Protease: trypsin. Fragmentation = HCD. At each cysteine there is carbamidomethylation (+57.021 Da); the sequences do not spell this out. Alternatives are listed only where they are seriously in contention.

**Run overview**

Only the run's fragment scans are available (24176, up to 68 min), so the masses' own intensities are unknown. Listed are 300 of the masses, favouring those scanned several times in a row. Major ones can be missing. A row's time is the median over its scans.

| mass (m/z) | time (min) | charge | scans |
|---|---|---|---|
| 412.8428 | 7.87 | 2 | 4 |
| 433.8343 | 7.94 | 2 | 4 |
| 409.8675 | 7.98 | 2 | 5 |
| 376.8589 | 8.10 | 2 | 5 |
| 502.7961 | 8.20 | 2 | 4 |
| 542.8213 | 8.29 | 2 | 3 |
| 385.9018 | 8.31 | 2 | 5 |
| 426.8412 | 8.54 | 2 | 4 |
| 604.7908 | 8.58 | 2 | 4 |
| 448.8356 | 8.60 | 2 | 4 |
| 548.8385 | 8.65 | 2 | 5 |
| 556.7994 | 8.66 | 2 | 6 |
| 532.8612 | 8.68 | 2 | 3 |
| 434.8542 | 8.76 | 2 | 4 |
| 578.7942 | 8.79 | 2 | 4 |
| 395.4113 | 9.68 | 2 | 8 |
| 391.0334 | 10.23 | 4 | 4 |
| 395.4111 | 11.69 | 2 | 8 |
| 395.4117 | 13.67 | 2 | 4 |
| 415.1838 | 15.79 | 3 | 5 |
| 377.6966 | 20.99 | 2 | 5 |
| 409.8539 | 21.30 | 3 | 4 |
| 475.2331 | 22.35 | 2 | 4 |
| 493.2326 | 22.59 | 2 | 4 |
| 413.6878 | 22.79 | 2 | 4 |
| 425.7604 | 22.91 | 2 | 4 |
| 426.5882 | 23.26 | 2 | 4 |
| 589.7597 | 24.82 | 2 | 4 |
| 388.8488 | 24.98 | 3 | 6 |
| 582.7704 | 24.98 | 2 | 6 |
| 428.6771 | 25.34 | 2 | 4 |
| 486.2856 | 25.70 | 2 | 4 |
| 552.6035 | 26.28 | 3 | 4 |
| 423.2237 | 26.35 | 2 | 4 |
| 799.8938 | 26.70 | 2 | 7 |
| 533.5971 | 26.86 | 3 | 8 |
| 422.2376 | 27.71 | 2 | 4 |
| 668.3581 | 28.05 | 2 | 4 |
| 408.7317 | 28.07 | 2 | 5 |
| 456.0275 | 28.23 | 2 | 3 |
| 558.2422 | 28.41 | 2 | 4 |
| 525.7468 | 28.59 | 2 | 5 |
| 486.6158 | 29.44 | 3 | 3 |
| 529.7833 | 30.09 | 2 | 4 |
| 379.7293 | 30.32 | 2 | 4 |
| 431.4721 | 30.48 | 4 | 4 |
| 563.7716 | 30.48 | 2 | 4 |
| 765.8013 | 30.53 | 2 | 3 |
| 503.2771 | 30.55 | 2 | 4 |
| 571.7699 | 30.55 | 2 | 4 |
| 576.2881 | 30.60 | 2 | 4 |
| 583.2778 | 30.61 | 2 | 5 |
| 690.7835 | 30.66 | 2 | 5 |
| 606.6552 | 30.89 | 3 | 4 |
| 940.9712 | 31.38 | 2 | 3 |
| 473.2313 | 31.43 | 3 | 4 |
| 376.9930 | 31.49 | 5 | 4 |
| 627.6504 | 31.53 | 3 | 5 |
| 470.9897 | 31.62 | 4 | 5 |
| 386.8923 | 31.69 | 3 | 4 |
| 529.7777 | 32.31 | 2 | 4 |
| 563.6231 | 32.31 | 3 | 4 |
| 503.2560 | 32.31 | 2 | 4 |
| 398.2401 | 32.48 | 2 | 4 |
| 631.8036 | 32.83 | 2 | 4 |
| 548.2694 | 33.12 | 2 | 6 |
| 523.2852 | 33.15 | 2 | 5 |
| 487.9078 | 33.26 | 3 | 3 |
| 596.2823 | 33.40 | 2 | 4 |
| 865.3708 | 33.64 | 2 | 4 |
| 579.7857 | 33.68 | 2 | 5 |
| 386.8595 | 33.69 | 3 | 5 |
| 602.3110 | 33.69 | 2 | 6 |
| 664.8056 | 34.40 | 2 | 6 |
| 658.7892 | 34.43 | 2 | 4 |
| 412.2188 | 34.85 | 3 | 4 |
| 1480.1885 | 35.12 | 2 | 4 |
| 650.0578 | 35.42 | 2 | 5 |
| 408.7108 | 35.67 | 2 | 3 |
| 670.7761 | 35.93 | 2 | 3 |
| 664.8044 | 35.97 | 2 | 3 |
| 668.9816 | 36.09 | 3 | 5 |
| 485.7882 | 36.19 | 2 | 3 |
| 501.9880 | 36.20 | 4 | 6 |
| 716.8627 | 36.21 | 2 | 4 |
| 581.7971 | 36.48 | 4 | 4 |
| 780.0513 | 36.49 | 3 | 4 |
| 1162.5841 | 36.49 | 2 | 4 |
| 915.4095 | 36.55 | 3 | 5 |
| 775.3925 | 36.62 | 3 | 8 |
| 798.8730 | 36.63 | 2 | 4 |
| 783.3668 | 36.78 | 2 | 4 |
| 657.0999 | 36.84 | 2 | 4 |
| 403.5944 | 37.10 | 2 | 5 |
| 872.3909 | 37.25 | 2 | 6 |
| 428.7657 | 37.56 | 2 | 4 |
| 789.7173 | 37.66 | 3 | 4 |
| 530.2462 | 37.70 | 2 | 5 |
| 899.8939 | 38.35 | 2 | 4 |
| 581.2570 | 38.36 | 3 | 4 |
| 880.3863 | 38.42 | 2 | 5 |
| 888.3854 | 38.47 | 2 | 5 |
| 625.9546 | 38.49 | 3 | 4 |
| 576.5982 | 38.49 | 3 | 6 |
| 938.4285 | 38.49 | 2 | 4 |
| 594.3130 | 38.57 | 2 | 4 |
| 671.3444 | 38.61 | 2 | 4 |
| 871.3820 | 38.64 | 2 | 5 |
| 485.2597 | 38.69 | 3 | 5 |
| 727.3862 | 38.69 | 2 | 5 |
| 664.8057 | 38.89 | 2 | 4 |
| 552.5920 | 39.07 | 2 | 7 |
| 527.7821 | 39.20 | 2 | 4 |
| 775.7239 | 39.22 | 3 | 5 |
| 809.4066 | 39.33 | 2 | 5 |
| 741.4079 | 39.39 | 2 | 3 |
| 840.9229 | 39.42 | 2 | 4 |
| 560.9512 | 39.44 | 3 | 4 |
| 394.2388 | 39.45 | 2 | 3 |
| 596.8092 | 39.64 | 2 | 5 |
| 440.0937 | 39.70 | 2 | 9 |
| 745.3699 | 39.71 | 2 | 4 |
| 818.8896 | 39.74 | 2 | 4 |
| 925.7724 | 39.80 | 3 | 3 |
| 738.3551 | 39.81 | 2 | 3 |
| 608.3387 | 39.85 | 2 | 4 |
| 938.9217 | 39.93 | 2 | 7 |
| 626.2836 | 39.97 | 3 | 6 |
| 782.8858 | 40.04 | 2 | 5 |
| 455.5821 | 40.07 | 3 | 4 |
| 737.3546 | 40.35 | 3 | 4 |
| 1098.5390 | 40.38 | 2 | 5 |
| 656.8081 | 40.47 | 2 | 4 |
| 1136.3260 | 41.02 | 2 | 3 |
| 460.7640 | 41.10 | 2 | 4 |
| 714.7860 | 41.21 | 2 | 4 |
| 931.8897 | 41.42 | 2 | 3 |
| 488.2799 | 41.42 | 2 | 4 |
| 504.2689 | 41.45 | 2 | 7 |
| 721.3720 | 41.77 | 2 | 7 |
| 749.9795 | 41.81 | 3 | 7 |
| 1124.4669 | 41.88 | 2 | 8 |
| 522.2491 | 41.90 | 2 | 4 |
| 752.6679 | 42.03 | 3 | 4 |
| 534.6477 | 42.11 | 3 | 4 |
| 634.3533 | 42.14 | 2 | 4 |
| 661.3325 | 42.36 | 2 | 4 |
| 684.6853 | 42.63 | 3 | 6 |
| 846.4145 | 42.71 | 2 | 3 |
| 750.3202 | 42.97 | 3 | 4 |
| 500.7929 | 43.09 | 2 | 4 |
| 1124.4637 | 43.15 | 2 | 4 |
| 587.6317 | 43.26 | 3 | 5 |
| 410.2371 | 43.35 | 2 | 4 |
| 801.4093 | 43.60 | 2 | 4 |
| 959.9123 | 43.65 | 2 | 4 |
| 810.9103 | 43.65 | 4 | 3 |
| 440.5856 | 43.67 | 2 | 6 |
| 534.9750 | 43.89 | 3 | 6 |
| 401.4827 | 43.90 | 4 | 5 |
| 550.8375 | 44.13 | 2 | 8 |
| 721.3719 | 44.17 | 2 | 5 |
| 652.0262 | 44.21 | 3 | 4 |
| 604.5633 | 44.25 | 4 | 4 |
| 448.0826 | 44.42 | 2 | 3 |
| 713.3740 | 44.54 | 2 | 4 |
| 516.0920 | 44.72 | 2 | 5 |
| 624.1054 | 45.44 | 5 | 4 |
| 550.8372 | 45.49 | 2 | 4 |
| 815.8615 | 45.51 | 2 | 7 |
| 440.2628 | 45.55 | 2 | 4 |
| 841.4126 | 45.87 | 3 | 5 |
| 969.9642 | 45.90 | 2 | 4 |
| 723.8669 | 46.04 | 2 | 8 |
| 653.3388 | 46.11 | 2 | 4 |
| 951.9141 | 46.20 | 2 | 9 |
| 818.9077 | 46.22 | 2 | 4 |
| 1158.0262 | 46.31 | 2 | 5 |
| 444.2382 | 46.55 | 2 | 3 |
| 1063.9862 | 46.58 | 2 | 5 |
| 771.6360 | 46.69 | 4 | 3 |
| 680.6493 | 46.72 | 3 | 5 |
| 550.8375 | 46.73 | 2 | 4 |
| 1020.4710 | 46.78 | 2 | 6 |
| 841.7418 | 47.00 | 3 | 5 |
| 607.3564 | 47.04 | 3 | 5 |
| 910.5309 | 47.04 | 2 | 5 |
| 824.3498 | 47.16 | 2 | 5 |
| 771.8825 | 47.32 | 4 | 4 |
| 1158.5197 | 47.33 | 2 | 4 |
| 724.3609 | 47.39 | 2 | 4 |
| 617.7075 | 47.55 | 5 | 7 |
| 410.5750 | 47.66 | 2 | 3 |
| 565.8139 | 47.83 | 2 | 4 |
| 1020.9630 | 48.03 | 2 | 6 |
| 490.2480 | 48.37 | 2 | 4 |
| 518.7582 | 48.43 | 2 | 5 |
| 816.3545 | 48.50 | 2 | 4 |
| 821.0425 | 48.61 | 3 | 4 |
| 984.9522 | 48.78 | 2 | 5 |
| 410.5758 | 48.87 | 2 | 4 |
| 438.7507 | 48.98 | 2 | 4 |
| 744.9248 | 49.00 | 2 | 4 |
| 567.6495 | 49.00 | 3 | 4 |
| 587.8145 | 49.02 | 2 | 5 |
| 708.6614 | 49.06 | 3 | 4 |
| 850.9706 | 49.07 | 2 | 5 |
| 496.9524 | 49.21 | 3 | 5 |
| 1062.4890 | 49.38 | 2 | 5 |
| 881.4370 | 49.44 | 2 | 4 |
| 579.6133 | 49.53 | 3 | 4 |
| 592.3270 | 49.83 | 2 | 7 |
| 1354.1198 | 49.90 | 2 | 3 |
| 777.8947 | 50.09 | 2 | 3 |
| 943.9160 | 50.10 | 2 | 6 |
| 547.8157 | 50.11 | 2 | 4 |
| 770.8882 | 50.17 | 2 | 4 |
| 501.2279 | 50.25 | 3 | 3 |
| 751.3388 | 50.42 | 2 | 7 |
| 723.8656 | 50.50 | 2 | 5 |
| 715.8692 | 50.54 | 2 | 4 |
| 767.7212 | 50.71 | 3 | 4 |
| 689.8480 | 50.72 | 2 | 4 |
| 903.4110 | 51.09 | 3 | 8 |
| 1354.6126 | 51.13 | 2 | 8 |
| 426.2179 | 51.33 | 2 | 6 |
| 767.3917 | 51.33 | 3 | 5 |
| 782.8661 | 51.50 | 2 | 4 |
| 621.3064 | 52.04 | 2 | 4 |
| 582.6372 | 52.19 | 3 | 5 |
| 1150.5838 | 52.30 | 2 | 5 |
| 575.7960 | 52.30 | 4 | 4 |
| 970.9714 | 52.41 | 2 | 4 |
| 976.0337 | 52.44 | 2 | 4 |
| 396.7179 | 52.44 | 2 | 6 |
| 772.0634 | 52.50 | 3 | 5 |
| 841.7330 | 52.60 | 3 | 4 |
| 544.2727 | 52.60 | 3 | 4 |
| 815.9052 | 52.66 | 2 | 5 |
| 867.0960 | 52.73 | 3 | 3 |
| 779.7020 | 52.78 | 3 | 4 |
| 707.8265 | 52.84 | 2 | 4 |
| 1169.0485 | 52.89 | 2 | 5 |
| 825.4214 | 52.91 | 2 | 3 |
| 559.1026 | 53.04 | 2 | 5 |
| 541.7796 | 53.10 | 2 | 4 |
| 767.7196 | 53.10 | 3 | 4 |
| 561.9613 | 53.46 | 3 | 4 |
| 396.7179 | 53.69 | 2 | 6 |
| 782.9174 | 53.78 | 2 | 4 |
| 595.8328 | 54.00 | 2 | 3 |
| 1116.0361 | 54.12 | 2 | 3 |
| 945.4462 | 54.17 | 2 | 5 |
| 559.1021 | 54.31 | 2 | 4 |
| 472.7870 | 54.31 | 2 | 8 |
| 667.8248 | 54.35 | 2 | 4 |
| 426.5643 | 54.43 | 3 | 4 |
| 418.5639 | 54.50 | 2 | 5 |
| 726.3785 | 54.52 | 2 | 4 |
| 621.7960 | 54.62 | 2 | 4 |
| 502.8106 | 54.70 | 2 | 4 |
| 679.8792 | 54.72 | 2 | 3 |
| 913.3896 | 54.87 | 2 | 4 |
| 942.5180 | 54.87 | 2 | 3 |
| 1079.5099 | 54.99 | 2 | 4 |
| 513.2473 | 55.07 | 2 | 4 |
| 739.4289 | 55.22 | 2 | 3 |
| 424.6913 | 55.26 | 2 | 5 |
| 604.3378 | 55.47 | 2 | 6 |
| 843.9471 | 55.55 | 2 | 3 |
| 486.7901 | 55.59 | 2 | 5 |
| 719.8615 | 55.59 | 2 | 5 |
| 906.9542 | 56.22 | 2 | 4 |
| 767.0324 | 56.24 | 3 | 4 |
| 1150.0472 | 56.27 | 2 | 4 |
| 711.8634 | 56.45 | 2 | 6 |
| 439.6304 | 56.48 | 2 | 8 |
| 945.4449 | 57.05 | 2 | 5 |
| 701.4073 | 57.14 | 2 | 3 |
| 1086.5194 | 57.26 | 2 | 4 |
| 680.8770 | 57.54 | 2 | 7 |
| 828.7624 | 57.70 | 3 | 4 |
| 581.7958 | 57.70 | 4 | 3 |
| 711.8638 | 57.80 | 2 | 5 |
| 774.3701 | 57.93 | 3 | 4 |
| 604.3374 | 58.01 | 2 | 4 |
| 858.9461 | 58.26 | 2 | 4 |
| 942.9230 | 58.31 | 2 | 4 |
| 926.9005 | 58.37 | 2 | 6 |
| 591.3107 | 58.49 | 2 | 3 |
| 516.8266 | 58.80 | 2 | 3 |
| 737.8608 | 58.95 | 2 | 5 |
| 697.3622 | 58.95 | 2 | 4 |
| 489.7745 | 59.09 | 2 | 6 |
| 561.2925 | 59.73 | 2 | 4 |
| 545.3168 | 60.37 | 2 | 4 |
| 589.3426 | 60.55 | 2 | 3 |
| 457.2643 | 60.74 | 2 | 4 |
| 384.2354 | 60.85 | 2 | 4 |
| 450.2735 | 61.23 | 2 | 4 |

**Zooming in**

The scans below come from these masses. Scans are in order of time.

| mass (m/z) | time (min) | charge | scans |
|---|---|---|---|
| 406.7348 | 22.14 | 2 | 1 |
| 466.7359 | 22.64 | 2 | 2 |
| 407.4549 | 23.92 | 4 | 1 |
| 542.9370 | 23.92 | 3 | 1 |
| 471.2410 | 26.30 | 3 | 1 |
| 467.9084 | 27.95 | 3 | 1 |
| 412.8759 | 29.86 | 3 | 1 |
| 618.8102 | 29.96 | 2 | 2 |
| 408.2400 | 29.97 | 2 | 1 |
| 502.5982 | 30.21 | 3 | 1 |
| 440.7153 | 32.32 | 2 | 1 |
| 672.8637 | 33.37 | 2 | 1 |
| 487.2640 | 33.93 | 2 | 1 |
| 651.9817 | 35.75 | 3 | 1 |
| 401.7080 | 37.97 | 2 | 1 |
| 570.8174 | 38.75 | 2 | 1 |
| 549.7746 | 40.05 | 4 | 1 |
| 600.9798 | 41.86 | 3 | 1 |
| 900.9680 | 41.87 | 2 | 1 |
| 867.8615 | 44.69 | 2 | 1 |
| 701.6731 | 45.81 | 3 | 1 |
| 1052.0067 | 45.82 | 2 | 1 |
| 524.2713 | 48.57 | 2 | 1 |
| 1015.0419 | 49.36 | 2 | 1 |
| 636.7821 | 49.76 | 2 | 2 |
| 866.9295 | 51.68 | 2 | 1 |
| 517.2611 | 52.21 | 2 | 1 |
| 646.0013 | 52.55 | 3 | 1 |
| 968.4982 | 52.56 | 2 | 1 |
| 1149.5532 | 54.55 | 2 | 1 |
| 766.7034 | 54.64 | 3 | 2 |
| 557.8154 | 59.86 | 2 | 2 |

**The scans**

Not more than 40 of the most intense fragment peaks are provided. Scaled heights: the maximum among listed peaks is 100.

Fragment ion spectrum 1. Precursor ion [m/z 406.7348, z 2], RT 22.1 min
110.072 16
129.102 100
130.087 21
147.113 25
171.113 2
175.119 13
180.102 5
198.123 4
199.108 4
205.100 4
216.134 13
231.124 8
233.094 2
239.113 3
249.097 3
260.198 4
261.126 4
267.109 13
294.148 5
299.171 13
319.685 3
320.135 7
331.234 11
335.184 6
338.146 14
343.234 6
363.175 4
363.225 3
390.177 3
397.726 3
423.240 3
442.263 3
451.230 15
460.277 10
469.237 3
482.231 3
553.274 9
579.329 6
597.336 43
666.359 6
Top hit: SKHEALK
Estimated probability: 99%
Other possibilities: none close
Identified fragments: y1 at 147.113, y2 at 260.198, y3 at 331.234, y4 at 460.277, y5 at 597.336, y5^2 at 299.171, b2 at 216.134, b4 at 482.231, b5 at 553.274, b6 at 666.359, y1-H2O at 129.102, y1-NH3 at 130.087, y4-H2O at 442.263, y5-H2O at 579.329, b2-H2O at 198.123, b2-NH3 at 199.108, b3-H2O at 335.184, precursor-H2O^2 at 397.726, internal HE-CO at 239.113, internal HE-H2O at 249.097, internal HE at 267.109, internal HEA-H2O at 320.135, internal HEA at 338.146, internal HEAL at 451.230, imm H at 110.072

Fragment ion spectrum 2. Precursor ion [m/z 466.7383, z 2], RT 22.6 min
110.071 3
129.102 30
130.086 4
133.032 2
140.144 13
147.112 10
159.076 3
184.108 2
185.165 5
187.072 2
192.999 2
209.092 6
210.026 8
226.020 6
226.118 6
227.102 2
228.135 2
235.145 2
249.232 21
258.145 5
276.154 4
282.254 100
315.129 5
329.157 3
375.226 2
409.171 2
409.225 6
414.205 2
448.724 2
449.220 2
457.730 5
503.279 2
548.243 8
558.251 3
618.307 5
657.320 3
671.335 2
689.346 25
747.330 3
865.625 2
Top hit: DKADQVEK
Estimated probability: 99%
Other possibilities: none close
Identified fragments: y1 at 147.112, y2 at 276.154, y3 at 375.226, y4 at 503.279, y5 at 618.307, y6 at 689.346, y7^2 at 409.225, b5 at 558.251, b6 at 657.320, y1-H2O at 129.102, y1-NH3 at 130.086, y2-H2O at 258.145, y6-H2O at 671.335, b2-H2O at 226.118, b2-NH3 at 227.102, precursor-H2O^2 at 457.730, internal ADQ at 315.129

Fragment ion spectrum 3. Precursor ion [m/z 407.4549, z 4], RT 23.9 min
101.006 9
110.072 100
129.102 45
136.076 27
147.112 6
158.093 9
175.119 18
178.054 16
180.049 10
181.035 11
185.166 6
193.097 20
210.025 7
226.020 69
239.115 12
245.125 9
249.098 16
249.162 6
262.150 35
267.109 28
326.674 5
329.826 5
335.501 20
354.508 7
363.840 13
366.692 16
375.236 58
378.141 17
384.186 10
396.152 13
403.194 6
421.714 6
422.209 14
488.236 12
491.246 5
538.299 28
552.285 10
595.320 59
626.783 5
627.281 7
Top hit: HEEKKDQHGYISR
Estimated probability: 99%
Other possibilities: none close
Identified fragments: y1 at 175.119, y2 at 262.150, y3 at 375.236, y4 at 538.299, y5 at 595.320, y6^2 at 366.692, y8^2 at 488.236, y9^2 at 552.285, b2 at 267.109, b3 at 396.152, b5^2 at 326.674, b6^2 at 384.186, b9^3 at 363.840, b10^2 at 626.783, y1-NH3 at 158.093, y2-NH3 at 245.125, y7-H2O^2 at 421.714, y7-NH3^2 at 422.209, b2-H2O at 249.098, b3-H2O at 378.141, a2 at 239.115, precursor-NH3^4 at 403.194, imm H at 110.072, imm Y at 136.076, b10^2 13C at 627.281

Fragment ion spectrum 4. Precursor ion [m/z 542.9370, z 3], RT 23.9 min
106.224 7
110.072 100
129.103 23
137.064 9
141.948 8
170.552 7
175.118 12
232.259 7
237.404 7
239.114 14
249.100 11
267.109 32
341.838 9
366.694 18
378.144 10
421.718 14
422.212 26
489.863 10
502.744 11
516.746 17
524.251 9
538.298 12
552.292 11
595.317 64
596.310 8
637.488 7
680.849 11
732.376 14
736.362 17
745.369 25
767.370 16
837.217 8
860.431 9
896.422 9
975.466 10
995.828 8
The same neutral mass as scan 3, at another charge and at about the same time. Recurring here: scan 3's b2, y1, y4, y5, y6^2 and y9^2.
Top hit: HEEKKDQHGYISR
Estimated probability: 99%
Other possibilities: none close
Identified fragments: y1 at 175.118, y4 at 538.298, y5 at 595.317, y6 at 732.376, y6^2 at 366.694, y7 at 860.431, y8 at 975.466, y9^2 at 552.292, y11^2 at 680.849, y12^2 at 745.369, b2 at 267.109, b4 at 524.251, b6 at 767.370, b8^2 at 516.746, y7-H2O^2 at 421.718, y7-NH3^2 at 422.212, y12-H2O^2 at 736.362, b2-H2O at 249.100, b3-H2O at 378.144, a2 at 239.114, imm H at 110.072

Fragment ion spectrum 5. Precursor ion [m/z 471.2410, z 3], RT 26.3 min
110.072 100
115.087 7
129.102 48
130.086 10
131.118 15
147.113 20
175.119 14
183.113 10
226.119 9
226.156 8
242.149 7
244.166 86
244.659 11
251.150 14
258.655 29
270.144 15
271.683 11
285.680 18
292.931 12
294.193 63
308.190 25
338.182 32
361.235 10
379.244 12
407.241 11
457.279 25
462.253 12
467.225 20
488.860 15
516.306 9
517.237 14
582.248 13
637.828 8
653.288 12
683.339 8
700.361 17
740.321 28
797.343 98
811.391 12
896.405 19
Top hit: HKLHVGSADEYR
Estimated probability: 98%
Other possibilities: none close
Identified fragments: y1 at 175.119, y2 at 338.182, y3 at 467.225, y4 at 582.248, y5 at 653.288, y6 at 740.321, y7 at 797.343, y8 at 896.405, y9^2 at 517.237, y11^2 at 637.828, b3 at 379.244, b4 at 516.306, b4^2 at 258.655, b5^2 at 308.190, b3-H2O at 361.235, internal LH at 251.150, internal LHVG at 407.241, imm H at 110.072

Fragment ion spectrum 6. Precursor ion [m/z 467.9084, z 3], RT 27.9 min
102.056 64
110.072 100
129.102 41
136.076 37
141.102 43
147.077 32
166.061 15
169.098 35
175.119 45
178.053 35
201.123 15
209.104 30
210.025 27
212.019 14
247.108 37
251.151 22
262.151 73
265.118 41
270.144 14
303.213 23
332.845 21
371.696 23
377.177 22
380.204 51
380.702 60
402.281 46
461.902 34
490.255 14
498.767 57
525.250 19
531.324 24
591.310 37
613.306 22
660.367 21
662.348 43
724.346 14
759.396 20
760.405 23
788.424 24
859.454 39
Top hit: EYLHAQEEVKR
Estimated probability: 99%
Other possibilities: none close
Identified fragments: y1 at 175.119, y2 at 303.213, y3 at 402.281, y4 at 531.324, y5 at 660.367, y6 at 788.424, y7 at 859.454, y8^2 at 498.767, y8^3 at 332.845, y8-NH3^2 at 490.255, b4-H2O at 525.250, b6-H2O at 724.346, a1 at 102.056, a2 at 265.118, precursor-H2O^3 at 461.902, internal HA at 209.104, internal LH at 251.151, imm H at 110.072, imm Y at 136.076

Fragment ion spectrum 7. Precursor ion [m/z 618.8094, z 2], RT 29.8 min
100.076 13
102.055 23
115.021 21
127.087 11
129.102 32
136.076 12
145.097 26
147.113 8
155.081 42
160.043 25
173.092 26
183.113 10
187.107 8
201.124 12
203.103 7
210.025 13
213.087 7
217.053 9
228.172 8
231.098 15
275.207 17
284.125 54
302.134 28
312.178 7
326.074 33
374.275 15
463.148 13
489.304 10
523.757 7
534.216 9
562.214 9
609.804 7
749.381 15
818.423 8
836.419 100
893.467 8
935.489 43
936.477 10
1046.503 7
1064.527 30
Top hit: ATEVSMEDVKK
Estimated probability: 99%
Other possibilities: none close
Identified fragments: y1 at 147.113, y2 at 275.207, y3 at 374.275, y4 at 489.304, y6 at 749.381, y7 at 836.419, y8 at 935.489, y9 at 1064.527, b2 at 173.092, b3 at 302.134, y1-H2O at 129.102, y9-H2O^2 at 523.757, b2-H2O at 155.081, b3-H2O at 284.125, a2 at 145.097, precursor-H2O^2 at 609.804, internal VS at 187.107, internal TE-CO at 203.103, internal TE-H2O at 213.087, internal VK at 228.172, internal TE at 231.098, internal SMED at 463.148, imm E at 102.055

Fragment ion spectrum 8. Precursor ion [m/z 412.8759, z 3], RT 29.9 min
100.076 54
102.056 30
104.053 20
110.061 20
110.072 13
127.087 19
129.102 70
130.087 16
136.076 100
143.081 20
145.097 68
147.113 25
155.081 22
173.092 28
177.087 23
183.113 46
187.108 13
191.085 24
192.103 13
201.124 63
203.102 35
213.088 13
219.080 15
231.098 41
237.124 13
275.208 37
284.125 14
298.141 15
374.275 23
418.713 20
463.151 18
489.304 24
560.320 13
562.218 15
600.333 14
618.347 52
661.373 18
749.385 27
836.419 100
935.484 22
The same neutral mass as scan 7, in a different charge state and at about the same time. Shared peaks include that scan's b2, y1, y2, y3, y4, y6, y7 and y8.
Top hit: ATEVSMEDVKK
Estimated probability: 99%
Other possibilities: none close
Identified fragments: y1 at 147.113, y2 at 275.208, y3 at 374.275, y4 at 489.304, y5 at 618.347, y6 at 749.385, y7 at 836.419, y7^2 at 418.713, y8 at 935.484, b2 at 173.092, y1-H2O at 129.102, y1-NH3 at 130.087, y5-H2O at 600.333, b2-H2O at 155.081, b3-H2O at 284.125, a2 at 145.097, internal VS at 187.108, internal SM-CO at 191.085, internal TE-CO at 203.102, internal TE-H2O at 213.088, internal SM at 219.080, internal TE at 231.098, internal SMED at 463.151, imm E at 102.056, imm M at 104.053

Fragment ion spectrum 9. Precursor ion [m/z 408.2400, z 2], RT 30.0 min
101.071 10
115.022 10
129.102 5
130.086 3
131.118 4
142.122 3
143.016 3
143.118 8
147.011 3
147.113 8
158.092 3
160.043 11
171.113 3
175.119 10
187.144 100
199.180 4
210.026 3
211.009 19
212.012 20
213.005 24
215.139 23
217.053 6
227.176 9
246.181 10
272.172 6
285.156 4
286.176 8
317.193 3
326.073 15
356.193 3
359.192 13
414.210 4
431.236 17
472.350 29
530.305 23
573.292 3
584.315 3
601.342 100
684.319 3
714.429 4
Top hit: TLAVNAAR
Estimated probability: 99%
Other possibilities: none close
Identified fragments: y1 at 175.119, y3 at 317.193, y4 at 431.236, y5 at 530.305, y6 at 601.342, y7 at 714.429, b2 at 215.139, b3 at 286.176, y1-NH3 at 158.092, y4-NH3 at 414.210, y6-NH3 at 584.315, a2 at 187.144, internal AV-CO at 143.118, internal AV at 171.113, internal AVN at 285.156, internal AVNA at 356.193

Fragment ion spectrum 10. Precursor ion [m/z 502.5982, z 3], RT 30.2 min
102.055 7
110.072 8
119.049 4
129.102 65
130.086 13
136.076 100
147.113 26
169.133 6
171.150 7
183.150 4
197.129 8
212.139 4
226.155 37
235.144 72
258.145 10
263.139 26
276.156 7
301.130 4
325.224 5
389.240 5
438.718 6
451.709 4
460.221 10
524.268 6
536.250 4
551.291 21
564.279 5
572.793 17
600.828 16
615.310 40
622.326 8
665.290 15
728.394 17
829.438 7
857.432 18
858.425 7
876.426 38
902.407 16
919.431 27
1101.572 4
Top hit: YVVPKPR[Deamidated]EQCTK
Estimated probability: 85%
Other possibilities: none close
Identified fragments: y1 at 147.113, y4 at 536.250, y5 at 665.290, y7 at 919.431, y7^2 at 460.221, y8^2 at 524.268, y9^2 at 572.793, y10^2 at 622.326, b2 at 263.139, y1-H2O at 129.102, y1-NH3 at 130.086, y7-NH3 at 902.407, y7-NH3^2 at 451.709, y9-NH3^2 at 564.279, a2 at 235.144, internal VP-CO at 169.133, internal VP at 197.129, internal PK at 226.155, internal VPK at 325.224, imm E at 102.055, imm Y at 136.076

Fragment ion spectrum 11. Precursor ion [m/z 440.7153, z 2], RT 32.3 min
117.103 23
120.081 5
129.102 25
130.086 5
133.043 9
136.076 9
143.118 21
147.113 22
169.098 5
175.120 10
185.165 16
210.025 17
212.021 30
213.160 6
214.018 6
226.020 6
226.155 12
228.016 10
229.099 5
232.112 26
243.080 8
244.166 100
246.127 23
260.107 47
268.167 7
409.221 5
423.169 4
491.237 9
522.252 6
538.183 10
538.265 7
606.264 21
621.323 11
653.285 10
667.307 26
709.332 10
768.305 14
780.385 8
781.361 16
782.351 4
Top hit: VCVYDPK
Estimated probability: 99%
Other possibilities: none close
Identified fragments: y1 at 147.113, y2 at 244.166, y4 at 522.252, y5 at 621.323, y6 at 781.361, b2 at 260.107, y1-H2O at 129.102, y1-NH3 at 130.086, y2-H2O at 226.155, a2 at 232.112, internal CVY at 423.169, imm C(cam) at 133.043, imm Y at 136.076

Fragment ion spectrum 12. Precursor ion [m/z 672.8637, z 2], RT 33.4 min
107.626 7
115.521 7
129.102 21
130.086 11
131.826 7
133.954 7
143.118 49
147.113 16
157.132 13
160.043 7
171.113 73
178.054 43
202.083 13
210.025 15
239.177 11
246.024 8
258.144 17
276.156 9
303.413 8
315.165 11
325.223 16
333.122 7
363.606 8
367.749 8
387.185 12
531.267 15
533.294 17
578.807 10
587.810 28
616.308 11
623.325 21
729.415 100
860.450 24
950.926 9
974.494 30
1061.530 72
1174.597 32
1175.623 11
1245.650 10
Top hit: VALSNMPVKEEK
Estimated probability: 99%
Other possibilities: none close
Identified fragments: y1 at 147.113, y2 at 276.156, y4 at 533.294, y6 at 729.415, y7 at 860.450, y8 at 974.494, y9 at 1061.530, y9^2 at 531.267, y10 at 1174.597, y10^2 at 587.810, y11 at 1245.650, y11^2 at 623.325, b2 at 171.113, b6 at 616.308, y1-H2O at 129.102, y1-NH3 at 130.086, y2-H2O at 258.144, y3-H2O at 387.185, y10-H2O^2 at 578.807, a2 at 143.118, internal SN at 202.083, internal LSN at 315.165, internal PVK at 325.223, internal SNM at 333.122

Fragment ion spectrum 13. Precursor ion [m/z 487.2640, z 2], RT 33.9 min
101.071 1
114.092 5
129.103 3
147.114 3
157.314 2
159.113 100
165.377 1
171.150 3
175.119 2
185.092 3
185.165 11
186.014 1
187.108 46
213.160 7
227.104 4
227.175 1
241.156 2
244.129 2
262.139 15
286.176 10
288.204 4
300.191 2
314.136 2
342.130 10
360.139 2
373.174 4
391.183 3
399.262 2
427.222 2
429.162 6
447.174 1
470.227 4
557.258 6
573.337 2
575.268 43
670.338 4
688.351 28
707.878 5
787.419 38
Top hit: SVVLSPEDK
Estimated probability: 99%
Other possibilities: none close
Identified fragments: y1 at 147.114, y2 at 262.139, y3 at 391.183, y5 at 575.268, y6 at 688.351, y7 at 787.419, b2 at 187.108, b3 at 286.176, b4 at 399.262, y1-H2O at 129.103, y2-H2O at 244.129, y3-H2O at 373.174, y4-H2O at 470.227, y5-H2O at 557.258, y6-H2O at 670.338, a2 at 159.113, internal SP at 185.092, internal VL-CO at 185.165, internal VL at 213.160, internal PE at 227.104, internal VLS at 300.191, internal SPE at 314.136, internal PED at 342.130, internal LSPE at 427.222, internal SPED at 429.162

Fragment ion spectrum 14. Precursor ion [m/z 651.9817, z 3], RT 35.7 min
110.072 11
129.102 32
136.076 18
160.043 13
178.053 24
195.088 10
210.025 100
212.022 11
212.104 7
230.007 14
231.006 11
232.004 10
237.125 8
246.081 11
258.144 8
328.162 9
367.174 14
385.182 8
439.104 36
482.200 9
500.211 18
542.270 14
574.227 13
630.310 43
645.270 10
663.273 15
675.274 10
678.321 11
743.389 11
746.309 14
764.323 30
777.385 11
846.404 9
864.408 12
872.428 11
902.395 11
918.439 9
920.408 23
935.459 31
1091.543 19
Top hit: KYSQGNVSAVGVTYDGHTA
Estimated probability: 99%
Other possibilities: none close
Identified fragments: y3 at 328.162, y4 at 385.182, y5 at 500.211, y6 at 663.273, y7 at 764.323, y9 at 920.408, b6 at 678.321, b7 at 777.385, b8 at 864.408, b9 at 935.459, b11 at 1091.543, y4-H2O at 367.174, y5-H2O at 482.200, y6-H2O at 645.270, y7-H2O at 746.309, y9-H2O at 902.395, b8-H2O at 846.404, b9-NH3 at 918.439, internal GH at 195.088, internal VSA at 258.144, imm H at 110.072, imm Y at 136.076

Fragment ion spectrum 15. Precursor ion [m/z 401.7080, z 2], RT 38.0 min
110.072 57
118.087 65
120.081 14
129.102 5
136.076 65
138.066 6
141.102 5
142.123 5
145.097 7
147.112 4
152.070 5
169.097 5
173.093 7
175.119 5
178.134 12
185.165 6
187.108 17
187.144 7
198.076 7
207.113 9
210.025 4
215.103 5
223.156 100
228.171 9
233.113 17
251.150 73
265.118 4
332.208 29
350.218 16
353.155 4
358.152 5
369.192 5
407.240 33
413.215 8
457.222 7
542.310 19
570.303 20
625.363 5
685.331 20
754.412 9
Top hit: HIVGYDV
Estimated probability: 75%
Other possibilities: HLVGYDV [20%]
The sequence fits with Ile and with Leu.
Identified fragments (top candidate): y1 at 118.087, y2 at 233.113, b2 at 251.150, b3 at 350.218, b4 at 407.240, b5 at 570.303, b6 at 685.331, y2-H2O at 215.103, b3-H2O at 332.208, a2 at 223.156, a5 at 542.310, imm H at 110.072, imm Y at 136.076

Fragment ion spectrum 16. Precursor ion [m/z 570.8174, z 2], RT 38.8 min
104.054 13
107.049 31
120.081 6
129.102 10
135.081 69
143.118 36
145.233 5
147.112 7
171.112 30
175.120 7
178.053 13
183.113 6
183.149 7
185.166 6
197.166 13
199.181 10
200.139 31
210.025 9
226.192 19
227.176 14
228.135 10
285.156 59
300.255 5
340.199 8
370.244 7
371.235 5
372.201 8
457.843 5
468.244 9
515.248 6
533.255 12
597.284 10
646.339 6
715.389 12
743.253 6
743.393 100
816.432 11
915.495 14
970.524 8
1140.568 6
Top hit: AVNIPIEQEK
Estimated probability: 99%
Other possibilities: none close
Identified fragments: y1 at 147.112, y4 at 533.255, y5 at 646.339, y6 at 743.393, y6^2 at 372.201, y8 at 970.524, b2 at 171.112, b3 at 285.156, y1-H2O at 129.102, y4-H2O at 515.248, a2 at 143.118, internal NI-CO at 200.139, internal NI at 228.135, internal PIEQ at 468.244, internal PIEQE at 597.284

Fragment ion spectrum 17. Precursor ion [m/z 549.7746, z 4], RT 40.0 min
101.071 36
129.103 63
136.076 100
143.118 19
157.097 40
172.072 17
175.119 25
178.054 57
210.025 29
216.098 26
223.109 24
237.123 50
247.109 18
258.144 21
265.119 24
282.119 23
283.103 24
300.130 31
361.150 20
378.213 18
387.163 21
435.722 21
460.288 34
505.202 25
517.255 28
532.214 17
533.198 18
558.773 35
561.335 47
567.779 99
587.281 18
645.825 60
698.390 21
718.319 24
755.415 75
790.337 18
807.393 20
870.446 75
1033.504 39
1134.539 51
Top hit: YSQGNVSAVGVTYDGHTALTR
Estimated probability: 90%
Other possibilities: none close
Identified fragments: y1 at 175.119, y4 at 460.288, y5 at 561.335, y6 at 698.390, y7 at 755.415, y7^2 at 378.213, y8 at 870.446, y8^2 at 435.722, y9 at 1033.504, y9^2 at 517.255, y10^2 at 567.779, y12^2 at 645.825, y10-H2O^2 at 558.773, b3-H2O at 361.150, b5-H2O at 532.214, b5-NH3 at 533.198, b7-H2O at 718.319, b8-NH3 at 790.337, a2 at 223.109, internal VG-CO at 129.103, internal VG at 157.097, internal GN at 172.072, internal SQ at 216.098, internal TY-CO at 237.123, internal TY-H2O at 247.109, internal VSA at 258.144, internal TY at 265.119, internal QGN at 300.130, internal SQGN at 387.163, imm Q at 101.071, imm Y at 136.076

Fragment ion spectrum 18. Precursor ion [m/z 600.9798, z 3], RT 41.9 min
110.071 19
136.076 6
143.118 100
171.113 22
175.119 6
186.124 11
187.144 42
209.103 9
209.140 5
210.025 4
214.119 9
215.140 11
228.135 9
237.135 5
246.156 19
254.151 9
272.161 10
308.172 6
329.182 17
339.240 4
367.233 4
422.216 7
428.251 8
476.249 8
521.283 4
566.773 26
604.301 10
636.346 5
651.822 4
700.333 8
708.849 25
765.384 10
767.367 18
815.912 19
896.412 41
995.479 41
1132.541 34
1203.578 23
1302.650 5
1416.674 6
Top hit: GITINVAHVEYQTEAR
Estimated probability: 99%
Other possibilities: none close
Identified fragments: y1 at 175.119, y2 at 246.156, y4 at 476.249, y5 at 604.301, y6 at 767.367, y7 at 896.412, y8 at 995.479, y9 at 1132.541, y9^2 at 566.773, y10 at 1203.578, y11 at 1302.650, y11^2 at 651.822, y12 at 1416.674, y12^2 at 708.849, y13^2 at 765.384, y14^2 at 815.912, b2 at 171.113, b3 at 272.161, y12-NH3^2 at 700.333, b3-H2O at 254.151, b4-H2O at 367.233, a2 at 143.118, internal NV-CO at 186.124, internal IT-CO at 187.144, internal AH at 209.103, internal HV-CO at 209.140, internal NV at 214.119, internal IT at 215.140, internal IN at 228.135, internal HV at 237.135, internal VAH at 308.172, internal TIN at 329.182, internal NVAH at 422.216, internal TINV at 428.251, imm H at 110.071, imm Y at 136.076

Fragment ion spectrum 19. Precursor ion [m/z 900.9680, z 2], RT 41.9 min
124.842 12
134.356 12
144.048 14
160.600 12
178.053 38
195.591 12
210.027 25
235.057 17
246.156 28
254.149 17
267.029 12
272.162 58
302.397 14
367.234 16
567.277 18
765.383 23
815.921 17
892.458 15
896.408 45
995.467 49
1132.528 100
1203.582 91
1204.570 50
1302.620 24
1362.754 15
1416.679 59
The same neutral mass as scan 18, at another charge and at about the same time. Recurring here: that scan's y2, y7, y8, y9, y10, y12, y13^2 and y14^2.
Top hit: GITINVAHVEYQTEAR
Estimated probability: 99%
Other possibilities: none close
Identified fragments: y2 at 246.156, y7 at 896.408, y8 at 995.467, y9 at 1132.528, y10 at 1203.582, y11 at 1302.620, y12 at 1416.679, y13^2 at 765.383, y14^2 at 815.921, b3 at 272.162, b3-H2O at 254.149, b4-H2O at 367.234, precursor-NH3^2 at 892.458

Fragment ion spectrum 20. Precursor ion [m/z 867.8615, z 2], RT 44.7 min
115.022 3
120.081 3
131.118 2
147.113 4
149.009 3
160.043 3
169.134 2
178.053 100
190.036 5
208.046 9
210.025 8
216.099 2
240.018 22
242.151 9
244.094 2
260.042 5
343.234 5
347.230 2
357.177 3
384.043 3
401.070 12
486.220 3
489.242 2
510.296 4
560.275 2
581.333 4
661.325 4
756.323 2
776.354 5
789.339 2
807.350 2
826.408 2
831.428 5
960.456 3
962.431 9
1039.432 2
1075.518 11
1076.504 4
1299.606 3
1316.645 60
Top hit: unidentified

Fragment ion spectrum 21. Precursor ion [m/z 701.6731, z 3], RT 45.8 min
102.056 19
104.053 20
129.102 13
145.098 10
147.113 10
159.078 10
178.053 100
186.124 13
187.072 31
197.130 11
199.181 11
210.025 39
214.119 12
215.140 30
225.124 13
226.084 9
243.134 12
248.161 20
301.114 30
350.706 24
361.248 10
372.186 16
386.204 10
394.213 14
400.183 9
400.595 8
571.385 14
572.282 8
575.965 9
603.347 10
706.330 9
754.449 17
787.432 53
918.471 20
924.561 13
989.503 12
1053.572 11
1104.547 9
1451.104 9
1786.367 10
Top hit: GENVATAEVENAMSPSLQQK
Estimated probability: 90%
Other possibilities: none close
Identified fragments: y1 at 147.113, y5 at 603.347, y6^2 at 350.706, y7 at 787.432, y8 at 918.471, y9 at 989.503, b2 at 187.072, b3 at 301.114, b4 at 400.183, y1-H2O at 129.102, y3-NH3 at 386.204, a2 at 159.078, a4 at 372.186, imm E at 102.056, imm M at 104.053

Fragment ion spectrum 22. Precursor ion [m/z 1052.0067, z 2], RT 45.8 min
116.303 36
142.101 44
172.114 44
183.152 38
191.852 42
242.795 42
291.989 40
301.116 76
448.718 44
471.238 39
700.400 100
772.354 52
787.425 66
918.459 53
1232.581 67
Same neutral mass as scan 21, at another charge and at about the same time. Recurring here: scan 21's b3, y7 and y8.
Top hit: GENVATAEVENAMSPSLQQK
Estimated probability: 90%
Other possibilities: none close
Identified fragments: y6 at 700.400, y7 at 787.425, y8 at 918.459, y11 at 1232.581, b3 at 301.116, b8 at 772.354

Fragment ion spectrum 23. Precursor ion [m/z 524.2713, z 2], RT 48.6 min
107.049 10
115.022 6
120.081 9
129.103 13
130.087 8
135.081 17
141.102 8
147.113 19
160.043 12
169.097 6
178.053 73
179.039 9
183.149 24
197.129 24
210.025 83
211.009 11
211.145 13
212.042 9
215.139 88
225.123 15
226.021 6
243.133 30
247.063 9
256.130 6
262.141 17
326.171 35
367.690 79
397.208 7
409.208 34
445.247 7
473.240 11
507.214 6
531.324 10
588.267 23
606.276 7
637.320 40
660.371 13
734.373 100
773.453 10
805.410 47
Top hit: ELAPLDFDK
Estimated probability: 99%
Other possibilities: none close
Identified fragments: y1 at 147.113, y2 at 262.141, y3 at 409.208, y5 at 637.320, y6 at 734.373, y6^2 at 367.690, y7 at 805.410, b2 at 243.133, y1-H2O at 129.103, y1-NH3 at 130.087, y4-NH3 at 507.214, b2-H2O at 225.123, a2 at 215.139, internal AP-CO at 141.102, internal AP at 169.097, internal PL-CO at 183.149, internal PL at 211.145, internal PLD at 326.171, internal APLD at 397.208, internal PLDF at 473.240, internal PLDFD at 588.267, imm F at 120.081

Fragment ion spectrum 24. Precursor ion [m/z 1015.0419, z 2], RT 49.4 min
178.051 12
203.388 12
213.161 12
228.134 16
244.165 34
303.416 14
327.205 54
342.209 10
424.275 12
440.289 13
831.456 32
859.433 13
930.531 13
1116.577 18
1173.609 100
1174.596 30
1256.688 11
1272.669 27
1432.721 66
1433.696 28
Top hit: IVN[Deamidated]LRCVGGEVGATSSLAPK
Estimated probability: 80%
Other possibilities: IVNLRCVGGEVGATSSLAPK at M+1 [10%]
The 1 Da shift has two readings: isotope or deamidation.
Identified fragments (top candidate): y2 at 244.165, y9 at 831.456, y10 at 930.531, y12 at 1116.577, y13 at 1173.609, y14 at 1272.669, y15 at 1432.721, b2 at 213.161, internal VGA at 228.134

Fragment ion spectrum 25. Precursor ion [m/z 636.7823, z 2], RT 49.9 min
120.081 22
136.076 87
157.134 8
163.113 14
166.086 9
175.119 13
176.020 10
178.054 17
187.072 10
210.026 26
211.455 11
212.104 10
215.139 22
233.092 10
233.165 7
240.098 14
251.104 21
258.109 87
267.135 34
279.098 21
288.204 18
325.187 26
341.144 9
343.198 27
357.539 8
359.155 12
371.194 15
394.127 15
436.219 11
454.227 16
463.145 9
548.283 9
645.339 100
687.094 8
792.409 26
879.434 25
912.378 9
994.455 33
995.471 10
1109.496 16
Top hit: YDDSFPMEIR
Estimated probability: 99%
Other possibilities: none close
Identified fragments: y1 at 175.119, y2 at 288.204, y4 at 548.283, y5 at 645.339, y6 at 792.409, y7 at 879.434, y9 at 1109.496, b2 at 279.098, b3 at 394.127, b4-H2O at 463.145, a2 at 251.104, imm F at 120.081, imm Y at 136.076

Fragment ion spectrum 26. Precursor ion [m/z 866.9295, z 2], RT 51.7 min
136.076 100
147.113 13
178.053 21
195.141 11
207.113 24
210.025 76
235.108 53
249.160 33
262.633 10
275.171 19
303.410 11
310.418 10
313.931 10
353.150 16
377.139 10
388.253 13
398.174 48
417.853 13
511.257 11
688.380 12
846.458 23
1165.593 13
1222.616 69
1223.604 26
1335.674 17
Top hit: YAYIGGFDGTSNVLAGK
Estimated probability: 99%
Other possibilities: none close
Identified fragments: y1 at 147.113, y3 at 275.171, y4 at 388.253, y9 at 846.458, y12 at 1165.593, y13 at 1222.616, y14 at 1335.674, b2 at 235.108, b3 at 398.174, b4 at 511.257, a2 at 207.113, imm Y at 136.076

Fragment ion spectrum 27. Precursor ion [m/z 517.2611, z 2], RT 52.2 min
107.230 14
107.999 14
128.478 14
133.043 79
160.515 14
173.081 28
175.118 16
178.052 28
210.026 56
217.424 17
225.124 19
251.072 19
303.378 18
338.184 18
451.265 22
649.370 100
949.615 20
Top hit: [Gln->pyro-Glu]-QLCPTLYR
Estimated probability: 99%
Other possibilities: none close
Identified fragments: y1 at 175.118, y2 at 338.184, y3 at 451.265, y5 at 649.370, b2 at 225.124, imm C(cam) at 133.043

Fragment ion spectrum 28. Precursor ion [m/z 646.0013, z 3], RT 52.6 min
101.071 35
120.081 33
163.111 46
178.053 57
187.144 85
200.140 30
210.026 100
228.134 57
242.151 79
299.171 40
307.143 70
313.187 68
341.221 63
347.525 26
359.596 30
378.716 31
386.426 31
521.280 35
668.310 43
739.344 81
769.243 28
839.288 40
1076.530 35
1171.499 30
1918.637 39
Top hit: AGIAINLIDSTQAM[Oxidation]TICK
Estimated probability: 90%
Other possibilities: none close
Identified fragments: y2 at 307.143, y4 at 521.280, y5 at 668.310, y6 at 739.344, b3 at 242.151, b4 at 313.187, a2 at 101.071, internal AIN at 299.171, internal INL at 341.221

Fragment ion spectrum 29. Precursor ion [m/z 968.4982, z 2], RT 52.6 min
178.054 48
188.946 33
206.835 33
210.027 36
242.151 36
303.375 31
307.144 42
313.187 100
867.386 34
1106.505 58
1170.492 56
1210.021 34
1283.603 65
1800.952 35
The same neutral mass as scan 28, at another charge and at about the same time. Shared peaks include scan 28's b3, b4 and y2.
Top hit: AGIAINLIDSTQAM[Oxidation]TICK
Estimated probability: 90%
Other possibilities: none close
Identified fragments: y2 at 307.144, y11 at 1283.603, b3 at 242.151, b4 at 313.187, y17-CH4SO at 1800.952

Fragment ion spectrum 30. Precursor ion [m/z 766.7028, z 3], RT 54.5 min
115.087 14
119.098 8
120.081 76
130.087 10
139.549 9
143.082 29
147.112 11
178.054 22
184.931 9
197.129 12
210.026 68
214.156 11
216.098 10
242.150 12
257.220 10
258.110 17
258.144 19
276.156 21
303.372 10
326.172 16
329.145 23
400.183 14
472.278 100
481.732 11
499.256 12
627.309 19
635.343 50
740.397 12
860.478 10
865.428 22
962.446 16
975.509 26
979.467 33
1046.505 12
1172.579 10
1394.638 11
Top hit: AAADAVQIFGGNGFNTEYPVEK
Estimated probability: 99%
Other possibilities: none close
Identified fragments: y1 at 147.112, y2 at 276.156, y4 at 472.278, y5 at 635.343, y7 at 865.428, y8 at 979.467, b2 at 143.082, b4 at 329.145, b5 at 400.183, b6 at 499.256, b7 at 627.309, b8 at 740.397, b13 at 1172.579, y1-NH3 at 130.087, y2-H2O at 258.144, y8-NH3 at 962.446, y8-NH3^2 at 481.732, y13-NH3 at 1394.638, a2 at 115.087, internal PV at 197.129, internal QI-CO at 214.156, internal NT at 216.098, internal QI at 242.150, internal AAD at 258.110, internal PVE at 326.172, imm F at 120.081

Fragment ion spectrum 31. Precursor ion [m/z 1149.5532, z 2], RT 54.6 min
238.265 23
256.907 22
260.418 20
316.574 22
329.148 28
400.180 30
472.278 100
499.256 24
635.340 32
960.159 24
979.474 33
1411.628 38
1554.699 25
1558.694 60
The same neutral mass as scan 30, in a different charge state and at about the same time. Shared peaks include scan 30's b4, b5, b6, y4, y5 and y8.
Top hit: AAADAVQIFGGNGFNTEYPVEK
Estimated probability: 90%
Other possibilities: none close
Identified fragments: y4 at 472.278, y5 at 635.340, y8 at 979.474, y13 at 1411.628, y14 at 1558.694, b4 at 329.148, b5 at 400.180, b6 at 499.256

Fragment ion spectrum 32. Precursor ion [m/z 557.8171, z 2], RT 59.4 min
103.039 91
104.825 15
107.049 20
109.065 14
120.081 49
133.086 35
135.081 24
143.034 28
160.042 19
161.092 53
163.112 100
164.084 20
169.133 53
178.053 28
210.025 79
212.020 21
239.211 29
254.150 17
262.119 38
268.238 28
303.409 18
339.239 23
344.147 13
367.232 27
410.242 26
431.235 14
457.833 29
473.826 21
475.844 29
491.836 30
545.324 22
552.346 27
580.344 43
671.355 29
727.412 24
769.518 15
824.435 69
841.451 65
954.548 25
Top hit: LGPVGGVFNLAA
Estimated probability: 85%
Other possibilities: none close
Identified fragments: y2 at 161.092, b4 at 367.232, b7 at 580.344, b8 at 727.412, b9 at 841.451, b10 at 954.548, b9-NH3 at 824.435, a4 at 339.239, a7 at 552.346, internal GPV at 254.150, internal PVGGV at 410.242, imm F at 120.081

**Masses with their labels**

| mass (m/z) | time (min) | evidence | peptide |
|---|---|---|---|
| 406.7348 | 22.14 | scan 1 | SKHEALK |
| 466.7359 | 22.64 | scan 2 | DKADQVEK |
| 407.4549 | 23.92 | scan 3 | HEEKKDQHGYISR |
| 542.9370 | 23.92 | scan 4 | HEEKKDQHGYISR |
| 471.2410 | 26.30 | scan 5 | HKLHVGSADEYR |
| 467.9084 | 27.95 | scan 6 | EYLHAQEEVKR |
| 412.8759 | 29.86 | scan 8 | ATEVSMEDVKK |
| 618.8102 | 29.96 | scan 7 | ATEVSMEDVKK |
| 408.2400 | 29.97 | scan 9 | TLAVNAAR |
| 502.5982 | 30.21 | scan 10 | YVVPKPR[Deamidated]EQCTK |
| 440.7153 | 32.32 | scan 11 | VCVYDPK |
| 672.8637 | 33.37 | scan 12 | VALSNMPVKEEK |
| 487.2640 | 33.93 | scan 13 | SVVLSPEDK |
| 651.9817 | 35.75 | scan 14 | KYSQGNVSAVGVTYDGHTA |
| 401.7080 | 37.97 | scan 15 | HIVGYDV (I or L uncertain) |
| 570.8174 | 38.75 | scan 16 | AVNIPIEQEK |
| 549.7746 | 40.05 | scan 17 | YSQGNVSAVGVTYDGHTALTR |
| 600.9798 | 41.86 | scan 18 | GITINVAHVEYQTEAR |
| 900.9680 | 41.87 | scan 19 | GITINVAHVEYQTEAR |
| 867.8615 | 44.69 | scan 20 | no label |
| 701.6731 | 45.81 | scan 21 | GENVATAEVENAMSPSLQQK |
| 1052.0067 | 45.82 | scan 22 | GENVATAEVENAMSPSLQQK |
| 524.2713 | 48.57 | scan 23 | ELAPLDFDK |
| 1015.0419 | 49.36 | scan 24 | IVN[Deamidated]LRCVGGEVGATSSLAPK (uncertain) |
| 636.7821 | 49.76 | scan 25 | YDDSFPMEIR |
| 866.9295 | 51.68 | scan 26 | YAYIGGFDGTSNVLAGK |
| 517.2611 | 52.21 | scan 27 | [Gln->pyro-Glu]-QLCPTLYR |
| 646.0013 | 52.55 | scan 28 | AGIAINLIDSTQAM[Oxidation]TICK |
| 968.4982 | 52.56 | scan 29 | AGIAINLIDSTQAM[Oxidation]TICK |
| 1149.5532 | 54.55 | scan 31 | AAADAVQIFGGNGFNTEYPVEK |
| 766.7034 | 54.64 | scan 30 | AAADAVQIFGGNGFNTEYPVEK |
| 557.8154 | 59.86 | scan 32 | LGPVGGVFNLAA |